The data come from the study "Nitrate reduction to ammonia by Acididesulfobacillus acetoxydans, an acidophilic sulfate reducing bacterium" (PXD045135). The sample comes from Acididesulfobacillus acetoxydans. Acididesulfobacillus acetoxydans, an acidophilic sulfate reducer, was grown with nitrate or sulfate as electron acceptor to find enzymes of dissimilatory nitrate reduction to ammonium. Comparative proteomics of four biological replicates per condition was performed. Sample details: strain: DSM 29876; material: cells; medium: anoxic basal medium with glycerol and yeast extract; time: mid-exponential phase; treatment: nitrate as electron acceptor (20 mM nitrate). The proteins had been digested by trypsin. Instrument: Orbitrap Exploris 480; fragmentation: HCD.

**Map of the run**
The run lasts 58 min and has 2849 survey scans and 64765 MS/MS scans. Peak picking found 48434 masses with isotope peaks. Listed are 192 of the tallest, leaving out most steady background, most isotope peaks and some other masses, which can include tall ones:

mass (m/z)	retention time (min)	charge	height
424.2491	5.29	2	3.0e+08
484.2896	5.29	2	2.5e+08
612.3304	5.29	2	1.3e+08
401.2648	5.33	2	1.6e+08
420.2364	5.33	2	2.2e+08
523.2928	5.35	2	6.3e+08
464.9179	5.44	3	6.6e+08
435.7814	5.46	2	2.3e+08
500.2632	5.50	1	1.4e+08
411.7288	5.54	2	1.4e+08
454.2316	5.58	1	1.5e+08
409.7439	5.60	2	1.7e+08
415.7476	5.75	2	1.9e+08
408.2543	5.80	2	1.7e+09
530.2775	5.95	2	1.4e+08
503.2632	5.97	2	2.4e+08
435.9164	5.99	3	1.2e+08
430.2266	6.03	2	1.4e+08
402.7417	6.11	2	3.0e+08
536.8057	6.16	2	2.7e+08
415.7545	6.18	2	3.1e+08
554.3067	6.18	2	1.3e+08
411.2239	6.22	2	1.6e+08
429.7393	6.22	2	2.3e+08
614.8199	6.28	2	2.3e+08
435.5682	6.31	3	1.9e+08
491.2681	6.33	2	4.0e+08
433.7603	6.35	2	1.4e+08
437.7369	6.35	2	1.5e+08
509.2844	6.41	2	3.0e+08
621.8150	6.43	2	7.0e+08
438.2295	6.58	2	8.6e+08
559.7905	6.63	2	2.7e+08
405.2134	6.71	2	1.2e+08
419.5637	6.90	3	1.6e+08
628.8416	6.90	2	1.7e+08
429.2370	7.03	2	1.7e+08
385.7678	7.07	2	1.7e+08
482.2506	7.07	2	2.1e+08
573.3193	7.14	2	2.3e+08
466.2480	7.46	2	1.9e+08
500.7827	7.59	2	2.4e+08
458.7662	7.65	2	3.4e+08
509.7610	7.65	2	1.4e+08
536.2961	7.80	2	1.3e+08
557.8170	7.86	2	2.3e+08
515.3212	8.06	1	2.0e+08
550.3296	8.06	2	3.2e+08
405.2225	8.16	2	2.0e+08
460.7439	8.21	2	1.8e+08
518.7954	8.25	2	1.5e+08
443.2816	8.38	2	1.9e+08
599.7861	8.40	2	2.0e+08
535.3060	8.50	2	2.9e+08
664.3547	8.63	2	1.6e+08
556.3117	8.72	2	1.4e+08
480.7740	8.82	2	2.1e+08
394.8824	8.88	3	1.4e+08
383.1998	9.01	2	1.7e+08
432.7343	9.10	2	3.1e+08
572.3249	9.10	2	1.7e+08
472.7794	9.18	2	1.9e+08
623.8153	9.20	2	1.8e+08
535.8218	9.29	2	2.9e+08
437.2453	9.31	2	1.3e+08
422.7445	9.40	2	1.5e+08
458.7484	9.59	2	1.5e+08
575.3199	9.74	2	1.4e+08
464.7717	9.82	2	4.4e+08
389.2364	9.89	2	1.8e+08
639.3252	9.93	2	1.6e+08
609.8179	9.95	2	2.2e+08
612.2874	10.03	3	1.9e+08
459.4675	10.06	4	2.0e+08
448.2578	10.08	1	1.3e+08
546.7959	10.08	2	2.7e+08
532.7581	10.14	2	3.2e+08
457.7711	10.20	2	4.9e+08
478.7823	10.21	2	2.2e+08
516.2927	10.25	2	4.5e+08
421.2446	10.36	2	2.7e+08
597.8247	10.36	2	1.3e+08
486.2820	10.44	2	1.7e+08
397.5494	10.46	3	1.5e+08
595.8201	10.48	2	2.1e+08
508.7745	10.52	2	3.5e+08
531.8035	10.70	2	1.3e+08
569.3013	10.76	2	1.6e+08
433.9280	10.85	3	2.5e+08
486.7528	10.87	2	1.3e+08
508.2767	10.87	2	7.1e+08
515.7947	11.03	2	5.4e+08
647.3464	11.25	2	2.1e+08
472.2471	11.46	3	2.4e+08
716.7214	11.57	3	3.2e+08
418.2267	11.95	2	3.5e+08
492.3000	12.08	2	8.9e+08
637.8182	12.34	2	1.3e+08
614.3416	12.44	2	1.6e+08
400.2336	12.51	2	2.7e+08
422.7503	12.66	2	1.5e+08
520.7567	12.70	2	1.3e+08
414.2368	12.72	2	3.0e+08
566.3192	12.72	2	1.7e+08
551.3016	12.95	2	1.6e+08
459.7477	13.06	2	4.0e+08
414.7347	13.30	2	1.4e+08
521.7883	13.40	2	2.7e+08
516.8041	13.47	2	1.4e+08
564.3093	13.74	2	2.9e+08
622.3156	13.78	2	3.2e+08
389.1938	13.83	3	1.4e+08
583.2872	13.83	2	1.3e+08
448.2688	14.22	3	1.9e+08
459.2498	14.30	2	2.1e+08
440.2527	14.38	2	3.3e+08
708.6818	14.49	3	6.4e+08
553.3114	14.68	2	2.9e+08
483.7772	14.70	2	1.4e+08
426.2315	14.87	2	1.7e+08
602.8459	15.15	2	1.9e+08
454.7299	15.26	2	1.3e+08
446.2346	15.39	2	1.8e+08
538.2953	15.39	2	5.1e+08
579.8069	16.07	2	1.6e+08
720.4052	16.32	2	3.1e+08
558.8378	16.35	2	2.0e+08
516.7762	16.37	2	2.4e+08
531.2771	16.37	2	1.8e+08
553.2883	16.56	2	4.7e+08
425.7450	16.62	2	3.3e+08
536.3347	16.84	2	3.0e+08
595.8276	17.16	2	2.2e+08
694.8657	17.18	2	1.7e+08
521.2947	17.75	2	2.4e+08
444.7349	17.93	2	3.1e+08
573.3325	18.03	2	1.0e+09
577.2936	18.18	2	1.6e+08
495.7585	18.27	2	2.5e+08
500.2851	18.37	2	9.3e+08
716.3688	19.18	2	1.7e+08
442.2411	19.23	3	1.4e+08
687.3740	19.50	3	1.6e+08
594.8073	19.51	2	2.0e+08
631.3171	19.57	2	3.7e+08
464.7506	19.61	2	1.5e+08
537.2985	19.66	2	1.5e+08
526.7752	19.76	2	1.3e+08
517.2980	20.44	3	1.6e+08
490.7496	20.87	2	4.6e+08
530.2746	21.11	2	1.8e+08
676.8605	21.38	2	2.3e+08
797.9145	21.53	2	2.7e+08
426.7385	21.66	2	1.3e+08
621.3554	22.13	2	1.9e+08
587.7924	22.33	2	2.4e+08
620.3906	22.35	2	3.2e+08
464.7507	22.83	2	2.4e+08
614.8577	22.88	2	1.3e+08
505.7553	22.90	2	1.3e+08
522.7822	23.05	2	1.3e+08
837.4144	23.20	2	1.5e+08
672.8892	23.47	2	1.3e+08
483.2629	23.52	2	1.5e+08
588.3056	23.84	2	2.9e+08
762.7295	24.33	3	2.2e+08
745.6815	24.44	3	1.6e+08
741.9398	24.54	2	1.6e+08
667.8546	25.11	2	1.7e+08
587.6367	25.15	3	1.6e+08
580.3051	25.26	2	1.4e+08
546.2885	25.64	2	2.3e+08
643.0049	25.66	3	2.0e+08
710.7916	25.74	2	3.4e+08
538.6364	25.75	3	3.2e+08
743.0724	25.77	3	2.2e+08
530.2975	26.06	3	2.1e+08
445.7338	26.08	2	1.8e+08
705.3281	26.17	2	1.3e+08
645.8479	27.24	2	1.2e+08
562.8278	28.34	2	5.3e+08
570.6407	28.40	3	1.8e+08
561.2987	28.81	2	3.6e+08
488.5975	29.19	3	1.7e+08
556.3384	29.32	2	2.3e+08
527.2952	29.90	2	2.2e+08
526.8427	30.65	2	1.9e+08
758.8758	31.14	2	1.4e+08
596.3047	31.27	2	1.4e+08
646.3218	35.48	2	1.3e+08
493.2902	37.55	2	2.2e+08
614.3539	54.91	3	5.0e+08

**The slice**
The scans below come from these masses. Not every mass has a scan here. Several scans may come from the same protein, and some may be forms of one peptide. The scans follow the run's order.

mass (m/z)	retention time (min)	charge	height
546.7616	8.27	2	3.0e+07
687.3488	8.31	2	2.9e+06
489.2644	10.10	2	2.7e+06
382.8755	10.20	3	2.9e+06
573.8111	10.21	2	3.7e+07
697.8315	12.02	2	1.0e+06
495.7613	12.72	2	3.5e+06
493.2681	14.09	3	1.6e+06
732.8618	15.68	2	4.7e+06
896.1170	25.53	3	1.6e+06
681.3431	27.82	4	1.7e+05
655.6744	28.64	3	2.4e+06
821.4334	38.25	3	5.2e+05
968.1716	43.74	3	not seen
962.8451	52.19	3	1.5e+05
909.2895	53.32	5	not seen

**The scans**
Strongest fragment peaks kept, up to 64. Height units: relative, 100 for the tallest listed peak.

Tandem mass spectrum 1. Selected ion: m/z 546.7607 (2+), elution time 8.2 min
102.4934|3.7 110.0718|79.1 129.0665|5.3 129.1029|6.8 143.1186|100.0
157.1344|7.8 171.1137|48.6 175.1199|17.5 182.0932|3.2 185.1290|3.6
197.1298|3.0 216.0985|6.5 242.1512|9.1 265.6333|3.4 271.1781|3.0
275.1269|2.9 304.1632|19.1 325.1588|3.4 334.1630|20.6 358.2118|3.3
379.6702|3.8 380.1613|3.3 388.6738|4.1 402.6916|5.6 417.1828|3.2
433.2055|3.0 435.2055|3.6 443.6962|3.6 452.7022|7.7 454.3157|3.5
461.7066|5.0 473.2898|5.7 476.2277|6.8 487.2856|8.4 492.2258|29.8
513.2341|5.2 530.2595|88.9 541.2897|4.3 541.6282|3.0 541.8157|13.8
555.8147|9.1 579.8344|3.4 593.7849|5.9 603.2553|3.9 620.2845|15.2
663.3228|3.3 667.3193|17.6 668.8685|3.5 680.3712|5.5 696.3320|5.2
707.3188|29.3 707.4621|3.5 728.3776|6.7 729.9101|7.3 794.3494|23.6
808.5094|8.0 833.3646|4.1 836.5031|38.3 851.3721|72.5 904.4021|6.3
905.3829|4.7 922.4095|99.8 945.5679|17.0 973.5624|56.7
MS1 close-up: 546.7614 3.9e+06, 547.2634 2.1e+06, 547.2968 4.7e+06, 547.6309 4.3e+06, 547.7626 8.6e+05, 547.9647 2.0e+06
Candidates:
  GIAGSSQGMER | very high
Protein: Uridylate kinase (pyrH, A0A8S0VY35)
Fragment matches: int AG at 129.0665; a2 at 143.1186; b2 at 171.1137; y1 at 175.1199; int SQ at 216.0985; b3 at 242.1512; y2 at 304.1632; y7-H2O(2+) at 388.6738; y8-H2O(2+) at 417.1828; y3 at 435.2055; y9-H2O(2+) at 452.7022; y9(2+) at 461.7066; y4 at 492.2258; y5-NH3 at 603.2553; y5 at 620.2845; y6 at 707.3188; y7 at 794.3494; y8-H2O at 833.3646; y8 at 851.3721; y9-H2O at 904.4021; y9-NH3 at 905.3829; y9 at 922.4095
Likely also present: ALLRPVGEHHPEER (3+, m/z 547.30): b2 at 185.1290; y3 at 433.2055; b4 at 454.3157; y4 at 530.2595; y5 at 667.3193; b7 at 707.4621; b8 at 836.5031; b9 at 973.5624

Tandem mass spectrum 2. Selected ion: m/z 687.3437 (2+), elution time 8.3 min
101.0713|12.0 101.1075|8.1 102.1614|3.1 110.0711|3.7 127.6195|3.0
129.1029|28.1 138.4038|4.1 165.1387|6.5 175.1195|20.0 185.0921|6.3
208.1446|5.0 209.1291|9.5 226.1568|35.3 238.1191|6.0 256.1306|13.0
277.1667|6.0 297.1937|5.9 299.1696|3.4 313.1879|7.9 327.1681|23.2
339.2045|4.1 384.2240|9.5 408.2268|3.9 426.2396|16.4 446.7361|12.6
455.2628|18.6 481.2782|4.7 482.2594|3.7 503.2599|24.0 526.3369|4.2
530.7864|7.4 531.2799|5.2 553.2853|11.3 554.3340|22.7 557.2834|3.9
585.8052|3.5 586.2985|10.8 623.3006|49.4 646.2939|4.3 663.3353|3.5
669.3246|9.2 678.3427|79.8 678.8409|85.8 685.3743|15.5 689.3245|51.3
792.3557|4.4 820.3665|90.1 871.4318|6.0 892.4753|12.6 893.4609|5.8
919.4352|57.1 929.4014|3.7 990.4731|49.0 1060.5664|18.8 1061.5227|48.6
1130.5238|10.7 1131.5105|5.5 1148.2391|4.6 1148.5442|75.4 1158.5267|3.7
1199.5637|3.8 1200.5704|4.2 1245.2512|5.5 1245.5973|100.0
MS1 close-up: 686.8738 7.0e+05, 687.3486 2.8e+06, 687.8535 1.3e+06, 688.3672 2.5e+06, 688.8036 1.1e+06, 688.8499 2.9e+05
Candidates:
  KPSAAVMGEGAAER | high
Protein: Uncharacterized protein (DEACI_1332, A0A8S0Y2N3)
Fragment matches: a1 at 101.1075; y1 at 175.1195; int PS at 185.0921; b2-H2O at 208.1446; b2-NH3 at 209.1291; b2 at 226.1568; int PSA-H2O at 238.1191; int PSA at 256.1306; b3 at 313.1879; int PSAA at 327.1681; b4 at 384.2240; int PSAAV at 426.2396; b5 at 455.2628; y5 at 503.2599; a6 at 526.3369; b6 at 554.3340; y13(2+) at 623.3006; p-H2O(2+) at 678.3427; p-NH3(2+) at 678.8409; b7 at 685.3743; y7 at 689.3245; y8 at 820.3665; b9 at 871.4318; y9 at 919.4352; y10 at 990.4731; y11 at 1061.5227; y12-H2O at 1130.5238; y12-NH3 at 1131.5105; y12 at 1148.5442; y13 at 1245.5973

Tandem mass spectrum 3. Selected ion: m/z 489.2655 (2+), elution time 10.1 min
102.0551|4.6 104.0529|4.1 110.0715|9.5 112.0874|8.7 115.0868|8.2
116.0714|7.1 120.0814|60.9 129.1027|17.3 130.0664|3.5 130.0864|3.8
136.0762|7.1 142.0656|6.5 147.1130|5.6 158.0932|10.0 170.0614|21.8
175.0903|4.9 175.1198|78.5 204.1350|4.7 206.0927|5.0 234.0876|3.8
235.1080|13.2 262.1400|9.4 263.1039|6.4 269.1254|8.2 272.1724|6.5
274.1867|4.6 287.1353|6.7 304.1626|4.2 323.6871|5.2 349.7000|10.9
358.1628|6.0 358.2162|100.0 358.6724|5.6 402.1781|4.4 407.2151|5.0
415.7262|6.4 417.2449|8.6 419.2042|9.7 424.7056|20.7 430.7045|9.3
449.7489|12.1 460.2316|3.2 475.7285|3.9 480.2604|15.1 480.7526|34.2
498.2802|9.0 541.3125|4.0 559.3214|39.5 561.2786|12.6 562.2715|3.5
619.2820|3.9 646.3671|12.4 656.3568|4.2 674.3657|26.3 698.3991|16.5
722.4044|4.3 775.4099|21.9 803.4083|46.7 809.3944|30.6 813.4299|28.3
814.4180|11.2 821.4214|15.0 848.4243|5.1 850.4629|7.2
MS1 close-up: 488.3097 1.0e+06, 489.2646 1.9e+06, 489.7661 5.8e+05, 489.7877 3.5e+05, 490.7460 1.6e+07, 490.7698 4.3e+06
Candidates:
  FDRAALER | very high
Protein: Uncharacterized protein (DEACI_2558, A0A8S0XXP1)
Fragment matches: immonium E at 102.0551; immonium R-NH3 at 112.0874; immonium F at 120.0814; y1-NH3 at 158.0932; y1 at 175.1198; a2 at 235.1080; b2 at 263.1039; y2-NH3 at 287.1353; y2 at 304.1626; y6-NH3(2+) at 349.7000; y6(2+) at 358.2162; b3-NH3 at 402.1781; y7-NH3(2+) at 407.2151; y7(2+) at 415.7262; y3 at 417.2449; b3 at 419.2042; p-H2O(2+) at 480.2604; p-NH3(2+) at 480.7526; y5-H2O at 541.3125; y5 at 559.3214; b5 at 561.2786; a6 at 646.3671; b6-H2O at 656.3568; b6 at 674.3657; y6-NH3 at 698.3991; a7 at 775.4099; b7 at 803.4083; y7-NH3 at 813.4299

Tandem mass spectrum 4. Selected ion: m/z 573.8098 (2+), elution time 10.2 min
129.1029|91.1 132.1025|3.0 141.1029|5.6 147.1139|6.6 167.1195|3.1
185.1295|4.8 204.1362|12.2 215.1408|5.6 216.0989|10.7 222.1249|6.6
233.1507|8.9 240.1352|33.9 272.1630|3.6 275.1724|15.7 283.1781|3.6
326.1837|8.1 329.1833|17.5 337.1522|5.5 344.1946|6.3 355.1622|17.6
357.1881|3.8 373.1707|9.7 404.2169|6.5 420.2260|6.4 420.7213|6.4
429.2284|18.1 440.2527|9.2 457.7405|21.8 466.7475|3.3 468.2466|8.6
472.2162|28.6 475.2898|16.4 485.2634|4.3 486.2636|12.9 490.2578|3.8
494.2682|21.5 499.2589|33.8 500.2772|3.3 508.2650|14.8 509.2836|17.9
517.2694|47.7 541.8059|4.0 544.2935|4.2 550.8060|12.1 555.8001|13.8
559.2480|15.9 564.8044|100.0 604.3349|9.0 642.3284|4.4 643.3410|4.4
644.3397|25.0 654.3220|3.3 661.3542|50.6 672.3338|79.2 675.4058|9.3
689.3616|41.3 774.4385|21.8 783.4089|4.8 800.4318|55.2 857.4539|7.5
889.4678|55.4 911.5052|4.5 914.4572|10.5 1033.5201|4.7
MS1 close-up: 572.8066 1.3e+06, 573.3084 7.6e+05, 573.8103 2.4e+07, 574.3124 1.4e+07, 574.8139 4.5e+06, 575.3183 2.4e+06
Candidates:
  RAEDSLKGGTL | very high
Protein: Small acid-soluble spore protein, alpha/beta-type, conserved site (DEACI_1939, A0A8S0Y2W3)
Fragment matches: y1 at 132.1025; y2-H2O at 215.1408; int GGT at 216.0989; y2 at 233.1507; y3-H2O at 272.1630; y4-H2O at 329.1833; int KGGT at 344.1946; b3 at 357.1881; b8-H2O(2+) at 420.2260; b8-NH3(2+) at 420.7213; b8(2+) at 429.2284; b9(2+) at 457.7405; b4 at 472.2162; y5 at 475.2898; b10-H2O(2+) at 499.2589; b10(2+) at 508.2650; b5 at 559.2480; p-H2O(2+) at 564.8044; a6 at 644.3397; b6-H2O at 654.3220; b6 at 672.3338; y7 at 675.4058; b7-NH3 at 783.4089; b7 at 800.4318; b8 at 857.4539

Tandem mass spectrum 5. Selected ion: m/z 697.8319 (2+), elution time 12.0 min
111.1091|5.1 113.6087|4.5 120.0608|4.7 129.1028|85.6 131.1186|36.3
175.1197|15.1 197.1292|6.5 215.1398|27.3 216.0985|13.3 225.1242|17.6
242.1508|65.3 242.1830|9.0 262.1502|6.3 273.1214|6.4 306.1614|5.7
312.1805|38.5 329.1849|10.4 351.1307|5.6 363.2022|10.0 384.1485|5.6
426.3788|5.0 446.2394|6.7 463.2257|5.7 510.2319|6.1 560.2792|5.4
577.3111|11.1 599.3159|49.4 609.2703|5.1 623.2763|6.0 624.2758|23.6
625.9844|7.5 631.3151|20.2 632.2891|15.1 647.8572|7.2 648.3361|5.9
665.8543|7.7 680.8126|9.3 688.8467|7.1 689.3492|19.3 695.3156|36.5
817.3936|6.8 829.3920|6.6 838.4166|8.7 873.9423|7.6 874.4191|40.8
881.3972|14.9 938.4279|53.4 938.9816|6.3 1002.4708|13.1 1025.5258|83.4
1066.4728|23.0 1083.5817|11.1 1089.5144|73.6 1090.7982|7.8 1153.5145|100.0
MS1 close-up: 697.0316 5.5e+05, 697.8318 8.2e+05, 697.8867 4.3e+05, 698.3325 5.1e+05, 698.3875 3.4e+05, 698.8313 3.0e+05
Candidates:
  IQSQGWANM[+15.9949]TSR | very high
Protein: Small acid-soluble spore protein, alpha/beta-type, conserved site (DEACI_1939, A0A8S0Y2W3)
Fragment matches: y1 at 175.1197; b2-NH3 at 225.1242; b2 at 242.1508; y2 at 262.1502; int SQG at 273.1214; b3 at 329.1849; y3 at 363.2022; y4-CH4SO at 446.2394; y4 at 510.2319; y5-CH4SO at 560.2792; y5 at 624.2758; y6-CH4SO at 631.3151; y11-H2O(2+) at 632.2891; y6 at 695.3156; y7-CH4SO at 817.3936; y8-CH4SO at 874.4191; y7 at 881.3972; y8 at 938.4279; y9 at 1066.4728; y10-CH4SO at 1089.5144; y10 at 1153.5145

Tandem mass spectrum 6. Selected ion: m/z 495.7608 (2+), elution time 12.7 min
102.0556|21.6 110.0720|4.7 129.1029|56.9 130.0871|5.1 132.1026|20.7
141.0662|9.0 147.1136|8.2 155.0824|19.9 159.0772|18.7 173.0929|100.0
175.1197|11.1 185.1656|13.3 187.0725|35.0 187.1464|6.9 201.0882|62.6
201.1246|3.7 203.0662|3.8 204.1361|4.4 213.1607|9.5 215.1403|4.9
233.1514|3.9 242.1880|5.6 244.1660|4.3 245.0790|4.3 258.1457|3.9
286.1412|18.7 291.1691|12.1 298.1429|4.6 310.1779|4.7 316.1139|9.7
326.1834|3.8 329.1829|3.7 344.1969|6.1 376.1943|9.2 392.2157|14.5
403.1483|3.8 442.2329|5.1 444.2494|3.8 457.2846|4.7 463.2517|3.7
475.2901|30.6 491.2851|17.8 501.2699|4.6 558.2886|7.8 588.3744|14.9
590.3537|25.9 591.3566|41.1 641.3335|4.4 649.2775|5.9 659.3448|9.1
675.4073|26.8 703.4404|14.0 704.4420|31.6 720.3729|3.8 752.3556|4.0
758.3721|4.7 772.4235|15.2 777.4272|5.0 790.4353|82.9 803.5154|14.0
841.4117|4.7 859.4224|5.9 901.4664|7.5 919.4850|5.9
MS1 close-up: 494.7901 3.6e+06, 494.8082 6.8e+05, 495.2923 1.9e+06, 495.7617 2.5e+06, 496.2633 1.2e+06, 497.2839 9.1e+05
Against scan 4, the neutral mass is about 156.10 Da lighter. Shared peaks include scan 4's y1, y2, y5 and y7. Moved by the same mass: scan 4's b3 to 201.0882 (b2 here), b4 to 316.1139 (b3 here), b5 to 403.1483 (b4 here).
Candidates:
  AEDSLKGGTL | very high
Protein: Small acid-soluble spore protein, alpha/beta-type, conserved site (DEACI_1939, A0A8S0Y2W3)
Fragment matches: immonium E at 102.0556; y1 at 132.1026; int GT-H2O at 141.0662; int GT at 159.0772; a2 at 173.0929; b2 at 201.0882; int SL at 201.1246; int DS at 203.0662; y2-H2O at 215.1403; y2 at 233.1514; int LK at 242.1880; int ED at 245.0790; b3 at 316.1139; y4-H2O at 329.1829; int KGGT at 344.1969; b4 at 403.1483; int DSLK at 444.2494; y5-H2O at 457.2846; y5 at 475.2901; y6 at 588.3744; y7 at 675.4073; b8 at 758.3721; y8-H2O at 772.4235; y8 at 790.4353; b9-H2O at 841.4117; b9 at 859.4224; y9-H2O at 901.4664; y9 at 919.4850
Likely also present: GEVIVVTSGK (2+, m/z 494.79): y1 at 147.1136; b2 at 187.0725; y2 at 204.1361; b3 at 286.1412; y3 at 291.1691; y4 at 392.2157; y5 at 491.2851; y6 at 590.3537; y7 at 703.4404

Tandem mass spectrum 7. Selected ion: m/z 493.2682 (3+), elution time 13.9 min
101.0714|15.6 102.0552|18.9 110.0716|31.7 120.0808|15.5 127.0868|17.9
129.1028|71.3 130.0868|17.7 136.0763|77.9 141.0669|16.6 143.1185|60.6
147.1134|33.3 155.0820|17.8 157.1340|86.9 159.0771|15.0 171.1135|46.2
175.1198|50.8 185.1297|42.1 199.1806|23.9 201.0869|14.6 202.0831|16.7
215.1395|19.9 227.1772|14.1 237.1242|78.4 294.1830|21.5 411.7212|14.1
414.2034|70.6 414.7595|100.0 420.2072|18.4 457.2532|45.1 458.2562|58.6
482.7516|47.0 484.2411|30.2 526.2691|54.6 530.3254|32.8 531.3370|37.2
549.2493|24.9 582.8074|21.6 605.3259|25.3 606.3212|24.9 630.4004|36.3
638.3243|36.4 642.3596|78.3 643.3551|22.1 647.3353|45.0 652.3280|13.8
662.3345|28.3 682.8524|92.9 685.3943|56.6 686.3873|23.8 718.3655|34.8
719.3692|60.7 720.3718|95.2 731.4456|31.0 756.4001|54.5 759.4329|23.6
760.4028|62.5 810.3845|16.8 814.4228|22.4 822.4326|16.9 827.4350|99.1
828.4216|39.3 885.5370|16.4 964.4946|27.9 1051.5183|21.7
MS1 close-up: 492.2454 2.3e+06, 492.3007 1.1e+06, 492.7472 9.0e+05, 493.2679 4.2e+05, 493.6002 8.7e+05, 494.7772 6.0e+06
Candidates:
  LAEISHANPEQLR | very high
Protein: Uncharacterized protein (DEACI_1332, A0A8S0Y2N3)
Fragment matches: immonium Q at 101.0714; immonium E at 102.0552; immonium H at 110.0716; a2 at 157.1340; y1 at 175.1198; b2 at 185.1297; y8(2+) at 482.7516; y9(2+) at 526.2691; y10(2+) at 582.8074; y11-H2O(2+) at 638.3243; y5 at 642.3596; y11(2+) at 647.3353; b12(2+) at 652.3280; y12(2+) at 682.8524; y6 at 756.4001; y7 at 827.4350; y8 at 964.4946; y9 at 1051.5183

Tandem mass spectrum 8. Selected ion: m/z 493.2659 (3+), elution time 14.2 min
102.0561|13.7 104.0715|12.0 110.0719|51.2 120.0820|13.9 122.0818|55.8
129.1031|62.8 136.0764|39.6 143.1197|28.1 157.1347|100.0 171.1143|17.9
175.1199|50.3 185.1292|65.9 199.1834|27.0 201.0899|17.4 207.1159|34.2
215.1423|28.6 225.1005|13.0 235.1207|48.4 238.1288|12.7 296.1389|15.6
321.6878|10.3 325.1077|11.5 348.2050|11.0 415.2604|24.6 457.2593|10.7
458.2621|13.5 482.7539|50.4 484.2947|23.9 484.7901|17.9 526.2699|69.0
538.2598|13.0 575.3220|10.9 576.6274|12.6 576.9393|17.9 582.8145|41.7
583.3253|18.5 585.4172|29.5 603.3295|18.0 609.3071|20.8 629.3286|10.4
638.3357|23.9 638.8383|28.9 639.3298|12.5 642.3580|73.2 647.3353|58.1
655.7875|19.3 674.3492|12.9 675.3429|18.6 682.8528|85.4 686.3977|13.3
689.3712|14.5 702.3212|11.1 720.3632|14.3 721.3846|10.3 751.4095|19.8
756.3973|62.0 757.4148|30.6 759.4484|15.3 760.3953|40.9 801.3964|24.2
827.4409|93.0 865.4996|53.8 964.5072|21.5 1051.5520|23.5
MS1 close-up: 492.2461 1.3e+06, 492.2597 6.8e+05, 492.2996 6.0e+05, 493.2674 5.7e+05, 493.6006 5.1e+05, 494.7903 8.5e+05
The same precursor as scan 7 and at about the same time. The peaks in common include that scan's y6, y7, y8, y8(2+), y9(2+), y10(2+), y11(2+) and y12(2+).
Candidates:
  LAEISHANPEQLR | very high
Protein: Uncharacterized protein (DEACI_1332, A0A8S0Y2N3)
Fragment matches: immonium E at 102.0561; immonium H at 110.0719; a2 at 157.1347; y1 at 175.1199; b2 at 185.1292; int AE at 201.0899; int SH at 225.1005; int SHA at 296.1389; y8(2+) at 482.7539; y9(2+) at 526.2699; y10(2+) at 582.8145; y5 at 642.3580; y11(2+) at 647.3353; y12(2+) at 682.8528; y6 at 756.3973; y7 at 827.4409; y8 at 964.5072

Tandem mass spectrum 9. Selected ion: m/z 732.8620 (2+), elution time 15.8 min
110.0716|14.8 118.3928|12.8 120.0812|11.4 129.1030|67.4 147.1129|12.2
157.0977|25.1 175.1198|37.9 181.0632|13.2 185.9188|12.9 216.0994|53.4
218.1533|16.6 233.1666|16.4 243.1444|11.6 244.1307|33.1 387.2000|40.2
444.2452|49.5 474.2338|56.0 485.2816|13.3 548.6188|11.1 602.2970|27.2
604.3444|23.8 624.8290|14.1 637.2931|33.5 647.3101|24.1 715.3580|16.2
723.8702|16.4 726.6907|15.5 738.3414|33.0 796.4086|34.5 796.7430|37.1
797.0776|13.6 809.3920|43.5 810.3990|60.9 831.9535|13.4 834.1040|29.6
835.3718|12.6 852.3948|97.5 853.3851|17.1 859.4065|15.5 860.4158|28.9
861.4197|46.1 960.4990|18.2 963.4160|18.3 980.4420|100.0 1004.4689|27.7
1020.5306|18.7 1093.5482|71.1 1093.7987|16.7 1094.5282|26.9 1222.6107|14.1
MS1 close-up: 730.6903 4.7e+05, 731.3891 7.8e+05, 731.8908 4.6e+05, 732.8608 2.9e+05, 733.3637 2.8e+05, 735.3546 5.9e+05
Candidates:
  GVSQLQNTYSPDR | very high
Protein: Dimethyl sulfoxide reductase DmsA (DEACI_1722, A0A8S0WHC7)
Fragment matches: a2 at 129.1030; b2 at 157.0977; y1 at 175.1198; int SQ at 216.0994; b3 at 244.1307; y3 at 387.2000; y4 at 474.2338; y10-H2O(2+) at 602.2970; y5 at 637.2931; y6 at 738.3414; b8-H2O at 810.3990; y7-NH3 at 835.3718; y7 at 852.3948; y8-NH3 at 963.4160; y8 at 980.4420; y9 at 1093.5482

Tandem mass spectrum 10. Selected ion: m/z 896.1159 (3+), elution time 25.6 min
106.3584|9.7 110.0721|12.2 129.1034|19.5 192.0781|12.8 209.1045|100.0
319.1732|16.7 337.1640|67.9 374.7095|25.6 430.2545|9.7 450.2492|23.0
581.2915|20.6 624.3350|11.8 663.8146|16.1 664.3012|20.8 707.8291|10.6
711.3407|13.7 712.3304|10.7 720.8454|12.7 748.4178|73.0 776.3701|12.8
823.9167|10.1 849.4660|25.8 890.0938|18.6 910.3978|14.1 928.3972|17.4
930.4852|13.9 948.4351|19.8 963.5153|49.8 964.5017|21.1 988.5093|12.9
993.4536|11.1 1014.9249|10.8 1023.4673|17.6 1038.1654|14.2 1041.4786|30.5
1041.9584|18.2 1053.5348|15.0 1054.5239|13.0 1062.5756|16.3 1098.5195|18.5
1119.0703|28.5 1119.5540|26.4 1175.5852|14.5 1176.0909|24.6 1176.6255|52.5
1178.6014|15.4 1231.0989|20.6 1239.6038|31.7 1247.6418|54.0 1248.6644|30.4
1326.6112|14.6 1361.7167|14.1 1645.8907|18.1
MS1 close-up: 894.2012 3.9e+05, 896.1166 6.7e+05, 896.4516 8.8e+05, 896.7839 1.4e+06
Candidates:
  AHQIMMDTIGNNIANVNTPGFKGSR | very high
Protein: Flagellar hook protein FlgE (DEACI_0212, A0A8S0X137)
Fragment matches: immonium H at 110.0721; b2 at 209.1045; y3 at 319.1732; b3 at 337.1640; y7(2+) at 374.7095; b4 at 450.2492; b5 at 581.2915; y12(2+) at 624.3350; b12(2+) at 663.8146; b13-H2O(2+) at 711.3407; b6 at 712.3304; y7 at 748.4178; y8 at 849.4660; p-H2O(3+) at 890.0938; b8-H2O at 910.3978; b8 at 928.3972; y18(2+) at 930.4852; y9 at 963.5153; b9-H2O at 1023.4673; b9 at 1041.4786; y20(2+) at 1053.5348; y10 at 1062.5756; b10 at 1098.5195; y21(2+) at 1119.0703; y22(2+) at 1175.5852; b22-NH3(2+) at 1176.0909; y11 at 1176.6255; y23-NH3(2+) at 1231.0989; y23(2+) at 1239.6038; y12 at 1247.6418; b12 at 1326.6112

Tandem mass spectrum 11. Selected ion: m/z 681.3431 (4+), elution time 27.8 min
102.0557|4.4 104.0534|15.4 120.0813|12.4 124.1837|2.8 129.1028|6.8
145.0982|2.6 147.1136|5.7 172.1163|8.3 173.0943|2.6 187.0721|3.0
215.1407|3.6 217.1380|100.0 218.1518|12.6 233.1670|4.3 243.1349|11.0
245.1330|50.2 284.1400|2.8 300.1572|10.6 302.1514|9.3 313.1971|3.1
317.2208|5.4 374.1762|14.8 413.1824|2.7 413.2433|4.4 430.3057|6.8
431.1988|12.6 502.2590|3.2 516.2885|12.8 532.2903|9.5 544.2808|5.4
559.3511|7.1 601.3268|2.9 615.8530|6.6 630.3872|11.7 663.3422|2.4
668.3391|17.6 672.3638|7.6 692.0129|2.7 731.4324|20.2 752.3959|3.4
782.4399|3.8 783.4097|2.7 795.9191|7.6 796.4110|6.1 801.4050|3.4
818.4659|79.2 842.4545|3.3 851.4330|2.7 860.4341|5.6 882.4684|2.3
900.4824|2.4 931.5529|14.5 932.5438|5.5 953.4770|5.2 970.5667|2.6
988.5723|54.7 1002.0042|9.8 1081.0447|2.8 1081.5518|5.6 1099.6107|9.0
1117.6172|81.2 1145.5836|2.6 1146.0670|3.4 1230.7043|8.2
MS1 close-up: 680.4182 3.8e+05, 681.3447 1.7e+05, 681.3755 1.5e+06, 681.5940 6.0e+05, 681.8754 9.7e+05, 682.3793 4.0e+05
Candidates:
  ATFIESAPWESSIDGKVKEDYPPR | high
Protein: Dimethyl sulfoxide reductase DmsA (DEACI_1722, A0A8S0WHC7)
Fragment matches: immonium E at 102.0557; immonium F at 120.0813; a2 at 145.0982; b2 at 173.0943; y7(3+) at 302.1514; y8(2+) at 502.2590; y4 at 532.2903; b5-H2O at 544.2808; y17(3+) at 668.3391; y18(3+) at 692.0129; y13(2+) at 752.3959; y14(2+) at 795.9191; y15-H2O(2+) at 851.4330; y15(2+) at 860.4341; y16(2+) at 953.4770; y17(2+) at 1002.0042; y19(2+) at 1081.0447; y19(2+) iso1 at 1081.5518
Likely also present: MLEGLSTAELVAK (2+, m/z 681.38): y1 at 147.1136; y2 at 218.1518; b2 at 245.1330; y3 at 317.2208; b3 at 374.1762; y4 at 430.3057; b4 at 431.1988; y5 at 559.3511; y6 at 630.3872; y7 at 731.4324; y8 at 818.4659; y9 at 931.5529; y10 at 988.5723; y11 at 1117.6172; y12 at 1230.7043

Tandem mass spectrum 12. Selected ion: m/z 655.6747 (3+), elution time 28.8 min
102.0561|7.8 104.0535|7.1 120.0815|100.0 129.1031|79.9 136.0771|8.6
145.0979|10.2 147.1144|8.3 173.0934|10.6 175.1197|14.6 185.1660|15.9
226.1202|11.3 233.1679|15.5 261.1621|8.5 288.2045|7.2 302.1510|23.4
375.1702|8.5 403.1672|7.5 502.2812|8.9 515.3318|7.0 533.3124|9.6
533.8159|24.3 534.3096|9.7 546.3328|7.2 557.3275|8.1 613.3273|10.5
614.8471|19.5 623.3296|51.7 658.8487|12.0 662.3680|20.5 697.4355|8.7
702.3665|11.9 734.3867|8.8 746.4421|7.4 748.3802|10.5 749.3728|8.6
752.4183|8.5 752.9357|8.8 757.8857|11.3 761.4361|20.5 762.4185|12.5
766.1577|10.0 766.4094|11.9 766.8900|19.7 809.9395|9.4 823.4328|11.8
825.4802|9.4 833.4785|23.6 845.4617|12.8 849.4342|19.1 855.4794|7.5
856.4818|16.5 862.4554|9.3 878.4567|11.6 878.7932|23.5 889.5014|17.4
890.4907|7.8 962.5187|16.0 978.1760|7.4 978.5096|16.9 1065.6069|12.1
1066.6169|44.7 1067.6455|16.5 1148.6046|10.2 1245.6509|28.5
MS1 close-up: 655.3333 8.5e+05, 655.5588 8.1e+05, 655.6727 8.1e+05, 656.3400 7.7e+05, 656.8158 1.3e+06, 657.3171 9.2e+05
Relative to scan 11, this peptide measures about 757.34 Da lighter. The peaks in common include that scan's b2. Moved by the same mass, divided by the ion's charge: scan 11's y17(2+) to 623.3296 (y11(2+) here), y19(2+) to 702.3665 (y13(2+) here).
Candidates:
  ATFIESAPWESSIDGKVK | very high
Protein: Dimethyl sulfoxide reductase DmsA (DEACI_1722, A0A8S0WHC7)
Fragment matches: immonium E at 102.0561; immonium F at 120.0815; y1-H2O at 129.1031; a2 at 145.0979; y1 at 147.1144; b2 at 173.0934; b3-H2O at 302.1510; int WES at 403.1672; y5 at 546.3328; y11(2+) at 623.3296; y12(2+) at 658.8487; y13(2+) at 702.3665; y7 at 746.4421; y14-H2O(2+) at 757.8857; y14(2+) at 766.8900; y15(2+) at 823.4328; y8 at 833.4785; y9 at 962.5187; y10 at 1148.6046; y11 at 1245.6509

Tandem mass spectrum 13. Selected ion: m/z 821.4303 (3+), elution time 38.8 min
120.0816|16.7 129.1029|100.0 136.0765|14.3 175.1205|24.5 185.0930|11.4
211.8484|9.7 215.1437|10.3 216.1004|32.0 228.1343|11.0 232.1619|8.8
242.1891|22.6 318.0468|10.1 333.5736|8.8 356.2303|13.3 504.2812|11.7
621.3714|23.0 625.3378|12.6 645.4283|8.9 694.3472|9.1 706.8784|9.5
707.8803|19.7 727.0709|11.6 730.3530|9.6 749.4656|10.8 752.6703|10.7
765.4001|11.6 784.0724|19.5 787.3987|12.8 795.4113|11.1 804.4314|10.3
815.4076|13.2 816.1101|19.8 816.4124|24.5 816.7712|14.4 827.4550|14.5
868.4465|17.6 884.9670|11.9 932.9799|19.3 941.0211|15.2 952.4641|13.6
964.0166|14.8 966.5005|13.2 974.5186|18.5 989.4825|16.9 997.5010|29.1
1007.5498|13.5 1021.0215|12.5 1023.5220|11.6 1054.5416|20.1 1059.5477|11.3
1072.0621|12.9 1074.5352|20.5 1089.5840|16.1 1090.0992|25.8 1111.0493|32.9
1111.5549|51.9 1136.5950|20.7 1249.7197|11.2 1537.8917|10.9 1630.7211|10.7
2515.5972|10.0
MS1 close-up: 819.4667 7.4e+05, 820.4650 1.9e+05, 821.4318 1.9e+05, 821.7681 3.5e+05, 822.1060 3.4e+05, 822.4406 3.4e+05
Candidates:
  LKNLEEELDELEEEKSFVLR | very high
Protein: Uncharacterized protein (DEACI_2558, A0A8S0XXP1)
Fragment matches: immonium F at 120.0816; y1 at 175.1205; b2 at 242.1891; b3 at 356.2303; y8(2+) at 504.2812; y5 at 621.3714; y10(2+) at 625.3378; y6 at 749.4656; y13-NH3(2+) at 795.4113; p-H2O(3+) at 815.4076; y14(2+) at 868.4465; y15(2+) at 932.9799; y16(2+) at 997.5010; y8 at 1007.5498; y18(2+) at 1111.0493; y18(2+) iso1 at 1111.5549; y9 at 1136.5950

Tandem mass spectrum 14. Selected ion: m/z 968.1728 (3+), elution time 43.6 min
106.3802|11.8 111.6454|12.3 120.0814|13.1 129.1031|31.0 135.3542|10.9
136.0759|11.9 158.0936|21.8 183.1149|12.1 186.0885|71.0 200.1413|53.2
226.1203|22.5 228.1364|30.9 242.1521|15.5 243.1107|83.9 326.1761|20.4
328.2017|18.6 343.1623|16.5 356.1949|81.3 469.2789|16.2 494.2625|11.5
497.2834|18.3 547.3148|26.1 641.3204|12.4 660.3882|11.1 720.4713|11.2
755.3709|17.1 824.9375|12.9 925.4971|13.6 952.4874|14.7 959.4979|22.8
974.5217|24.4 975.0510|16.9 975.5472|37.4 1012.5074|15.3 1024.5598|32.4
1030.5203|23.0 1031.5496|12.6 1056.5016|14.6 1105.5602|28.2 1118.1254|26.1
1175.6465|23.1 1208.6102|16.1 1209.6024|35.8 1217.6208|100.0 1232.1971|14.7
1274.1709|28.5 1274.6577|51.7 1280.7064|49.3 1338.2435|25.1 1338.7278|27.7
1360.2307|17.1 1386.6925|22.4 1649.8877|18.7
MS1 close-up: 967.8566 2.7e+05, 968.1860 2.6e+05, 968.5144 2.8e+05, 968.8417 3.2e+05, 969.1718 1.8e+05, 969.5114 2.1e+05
Candidates:
  NAGILPQSVLDDFKW[+15.9949]EVANELGLTEK | very low
Protein: Small acid-soluble spore protein, alpha/beta-type, conserved site (DEACI_1939, A0A8S0Y2W3), if the peptide is right
Fragment matches: immonium F at 120.0814; y1-H2O at 129.1031; a2 at 158.0936; b2 at 186.0885; int AGI at 242.1521; b3 at 243.1107; a4 at 328.2017; b4 at 356.1949; b5 at 469.2789; y5 at 547.3148; y6 at 660.3882; y9 at 974.5217; y21-H2O(2+) at 1208.6102; y21(2+) at 1217.6208; y22(2+) at 1274.1709; y12-H2O at 1386.6925

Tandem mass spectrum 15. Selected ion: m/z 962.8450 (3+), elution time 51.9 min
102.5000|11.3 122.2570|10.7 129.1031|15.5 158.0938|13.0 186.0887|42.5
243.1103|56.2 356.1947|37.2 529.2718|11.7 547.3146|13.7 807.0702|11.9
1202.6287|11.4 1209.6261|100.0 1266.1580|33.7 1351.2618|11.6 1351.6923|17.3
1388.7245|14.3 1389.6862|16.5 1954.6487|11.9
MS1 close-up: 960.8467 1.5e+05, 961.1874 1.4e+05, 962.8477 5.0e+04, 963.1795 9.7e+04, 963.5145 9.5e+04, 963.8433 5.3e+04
Candidates:
  NAGILPQSVLDDFKWEVANELGLTEK | high
Protein: Small acid-soluble spore protein, alpha/beta-type, conserved site (DEACI_1939, A0A8S0Y2W3)
Fragment matches: y1-H2O at 129.1031; a2 at 158.0938; b2 at 186.0887; b3 at 243.1103; b4 at 356.1947; y5 at 547.3146; y11 at 1202.6287; y21(2+) at 1209.6261; y22(2+) at 1266.1580; y12 at 1388.7245

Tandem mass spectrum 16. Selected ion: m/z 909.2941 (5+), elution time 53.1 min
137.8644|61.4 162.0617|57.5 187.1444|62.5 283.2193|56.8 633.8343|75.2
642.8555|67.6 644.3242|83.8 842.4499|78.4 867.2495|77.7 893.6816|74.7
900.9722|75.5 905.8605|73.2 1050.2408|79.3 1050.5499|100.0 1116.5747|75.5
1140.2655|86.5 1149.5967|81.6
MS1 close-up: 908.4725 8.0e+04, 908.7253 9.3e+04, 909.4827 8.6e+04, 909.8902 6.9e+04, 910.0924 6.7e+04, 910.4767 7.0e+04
Candidates: not identified

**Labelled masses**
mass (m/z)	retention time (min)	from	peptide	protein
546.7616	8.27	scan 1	GIAGSSQGMER	pyrH
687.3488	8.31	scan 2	KPSAAVMGEGAAER	Uncharacterized protein (A0A8S0Y2N3)
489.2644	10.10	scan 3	FDRAALER	Uncharacterized protein (A0A8S0XXP1)
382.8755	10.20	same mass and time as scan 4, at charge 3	RAEDSLKGGTL	Small acid-soluble spore protein, alpha/beta-type, conserved site (A0A8S0Y2W3)
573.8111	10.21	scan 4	RAEDSLKGGTL	Small acid-soluble spore protein, alpha/beta-type, conserved site (A0A8S0Y2W3)
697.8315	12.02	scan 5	IQSQGWANM[+15.9949]TSR	Small acid-soluble spore protein, alpha/beta-type, conserved site (A0A8S0Y2W3)
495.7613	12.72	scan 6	AEDSLKGGTL	Small acid-soluble spore protein, alpha/beta-type, conserved site (A0A8S0Y2W3)
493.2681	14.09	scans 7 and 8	LAEISHANPEQLR	Uncharacterized protein (A0A8S0Y2N3)
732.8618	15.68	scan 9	GVSQLQNTYSPDR	Dimethyl sulfoxide reductase DmsA (A0A8S0WHC7)
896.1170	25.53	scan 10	AHQIMMDTIGNNIANVNTPGFKGSR	Flagellar hook protein FlgE (A0A8S0X137)
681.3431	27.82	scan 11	ATFIESAPWESSIDGKVKEDYPPR	Dimethyl sulfoxide reductase DmsA (A0A8S0WHC7)
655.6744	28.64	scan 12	ATFIESAPWESSIDGKVK	Dimethyl sulfoxide reductase DmsA (A0A8S0WHC7)
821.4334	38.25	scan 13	LKNLEEELDELEEEKSFVLR	Uncharacterized protein (A0A8S0XXP1)
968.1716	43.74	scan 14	NAGILPQSVLDDFKW[+15.9949]EVANELGLTEK (only a guess)	Small acid-soluble spore protein, alpha/beta-type, conserved site (A0A8S0Y2W3), if the peptide is right
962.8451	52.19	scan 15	NAGILPQSVLDDFKWEVANELGLTEK	Small acid-soluble spore protein, alpha/beta-type, conserved site (A0A8S0Y2W3)
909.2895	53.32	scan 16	unassigned	-

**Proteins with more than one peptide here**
- Scans 2, 7 and 8: 2 peptides of Uncharacterized protein (DEACI_1332, A0A8S0Y2N3). These scans cover residues 155-167 and 234-247 of its 289 residues.
- Scans 3 and 13: 2 peptides of Uncharacterized protein (DEACI_2558, A0A8S0XXP1). These scans cover residues 16-23 and 25-44 of its 81 residues.
- Scans 4, 5, 6 and 15: 4 peptides of Small acid-soluble spore protein, alpha/beta-type, conserved site (DEACI_1939, A0A8S0Y2W3). These scans cover residues 8-45 and 65-75 of its 75 residues. Scan 14 may belong here too.
- Scans 9, 11 and 12: 3 peptides of Dimethyl sulfoxide reductase DmsA (DEACI_1722, A0A8S0WHC7). These scans cover residues 73-96 and 101-113 of its 826 residues.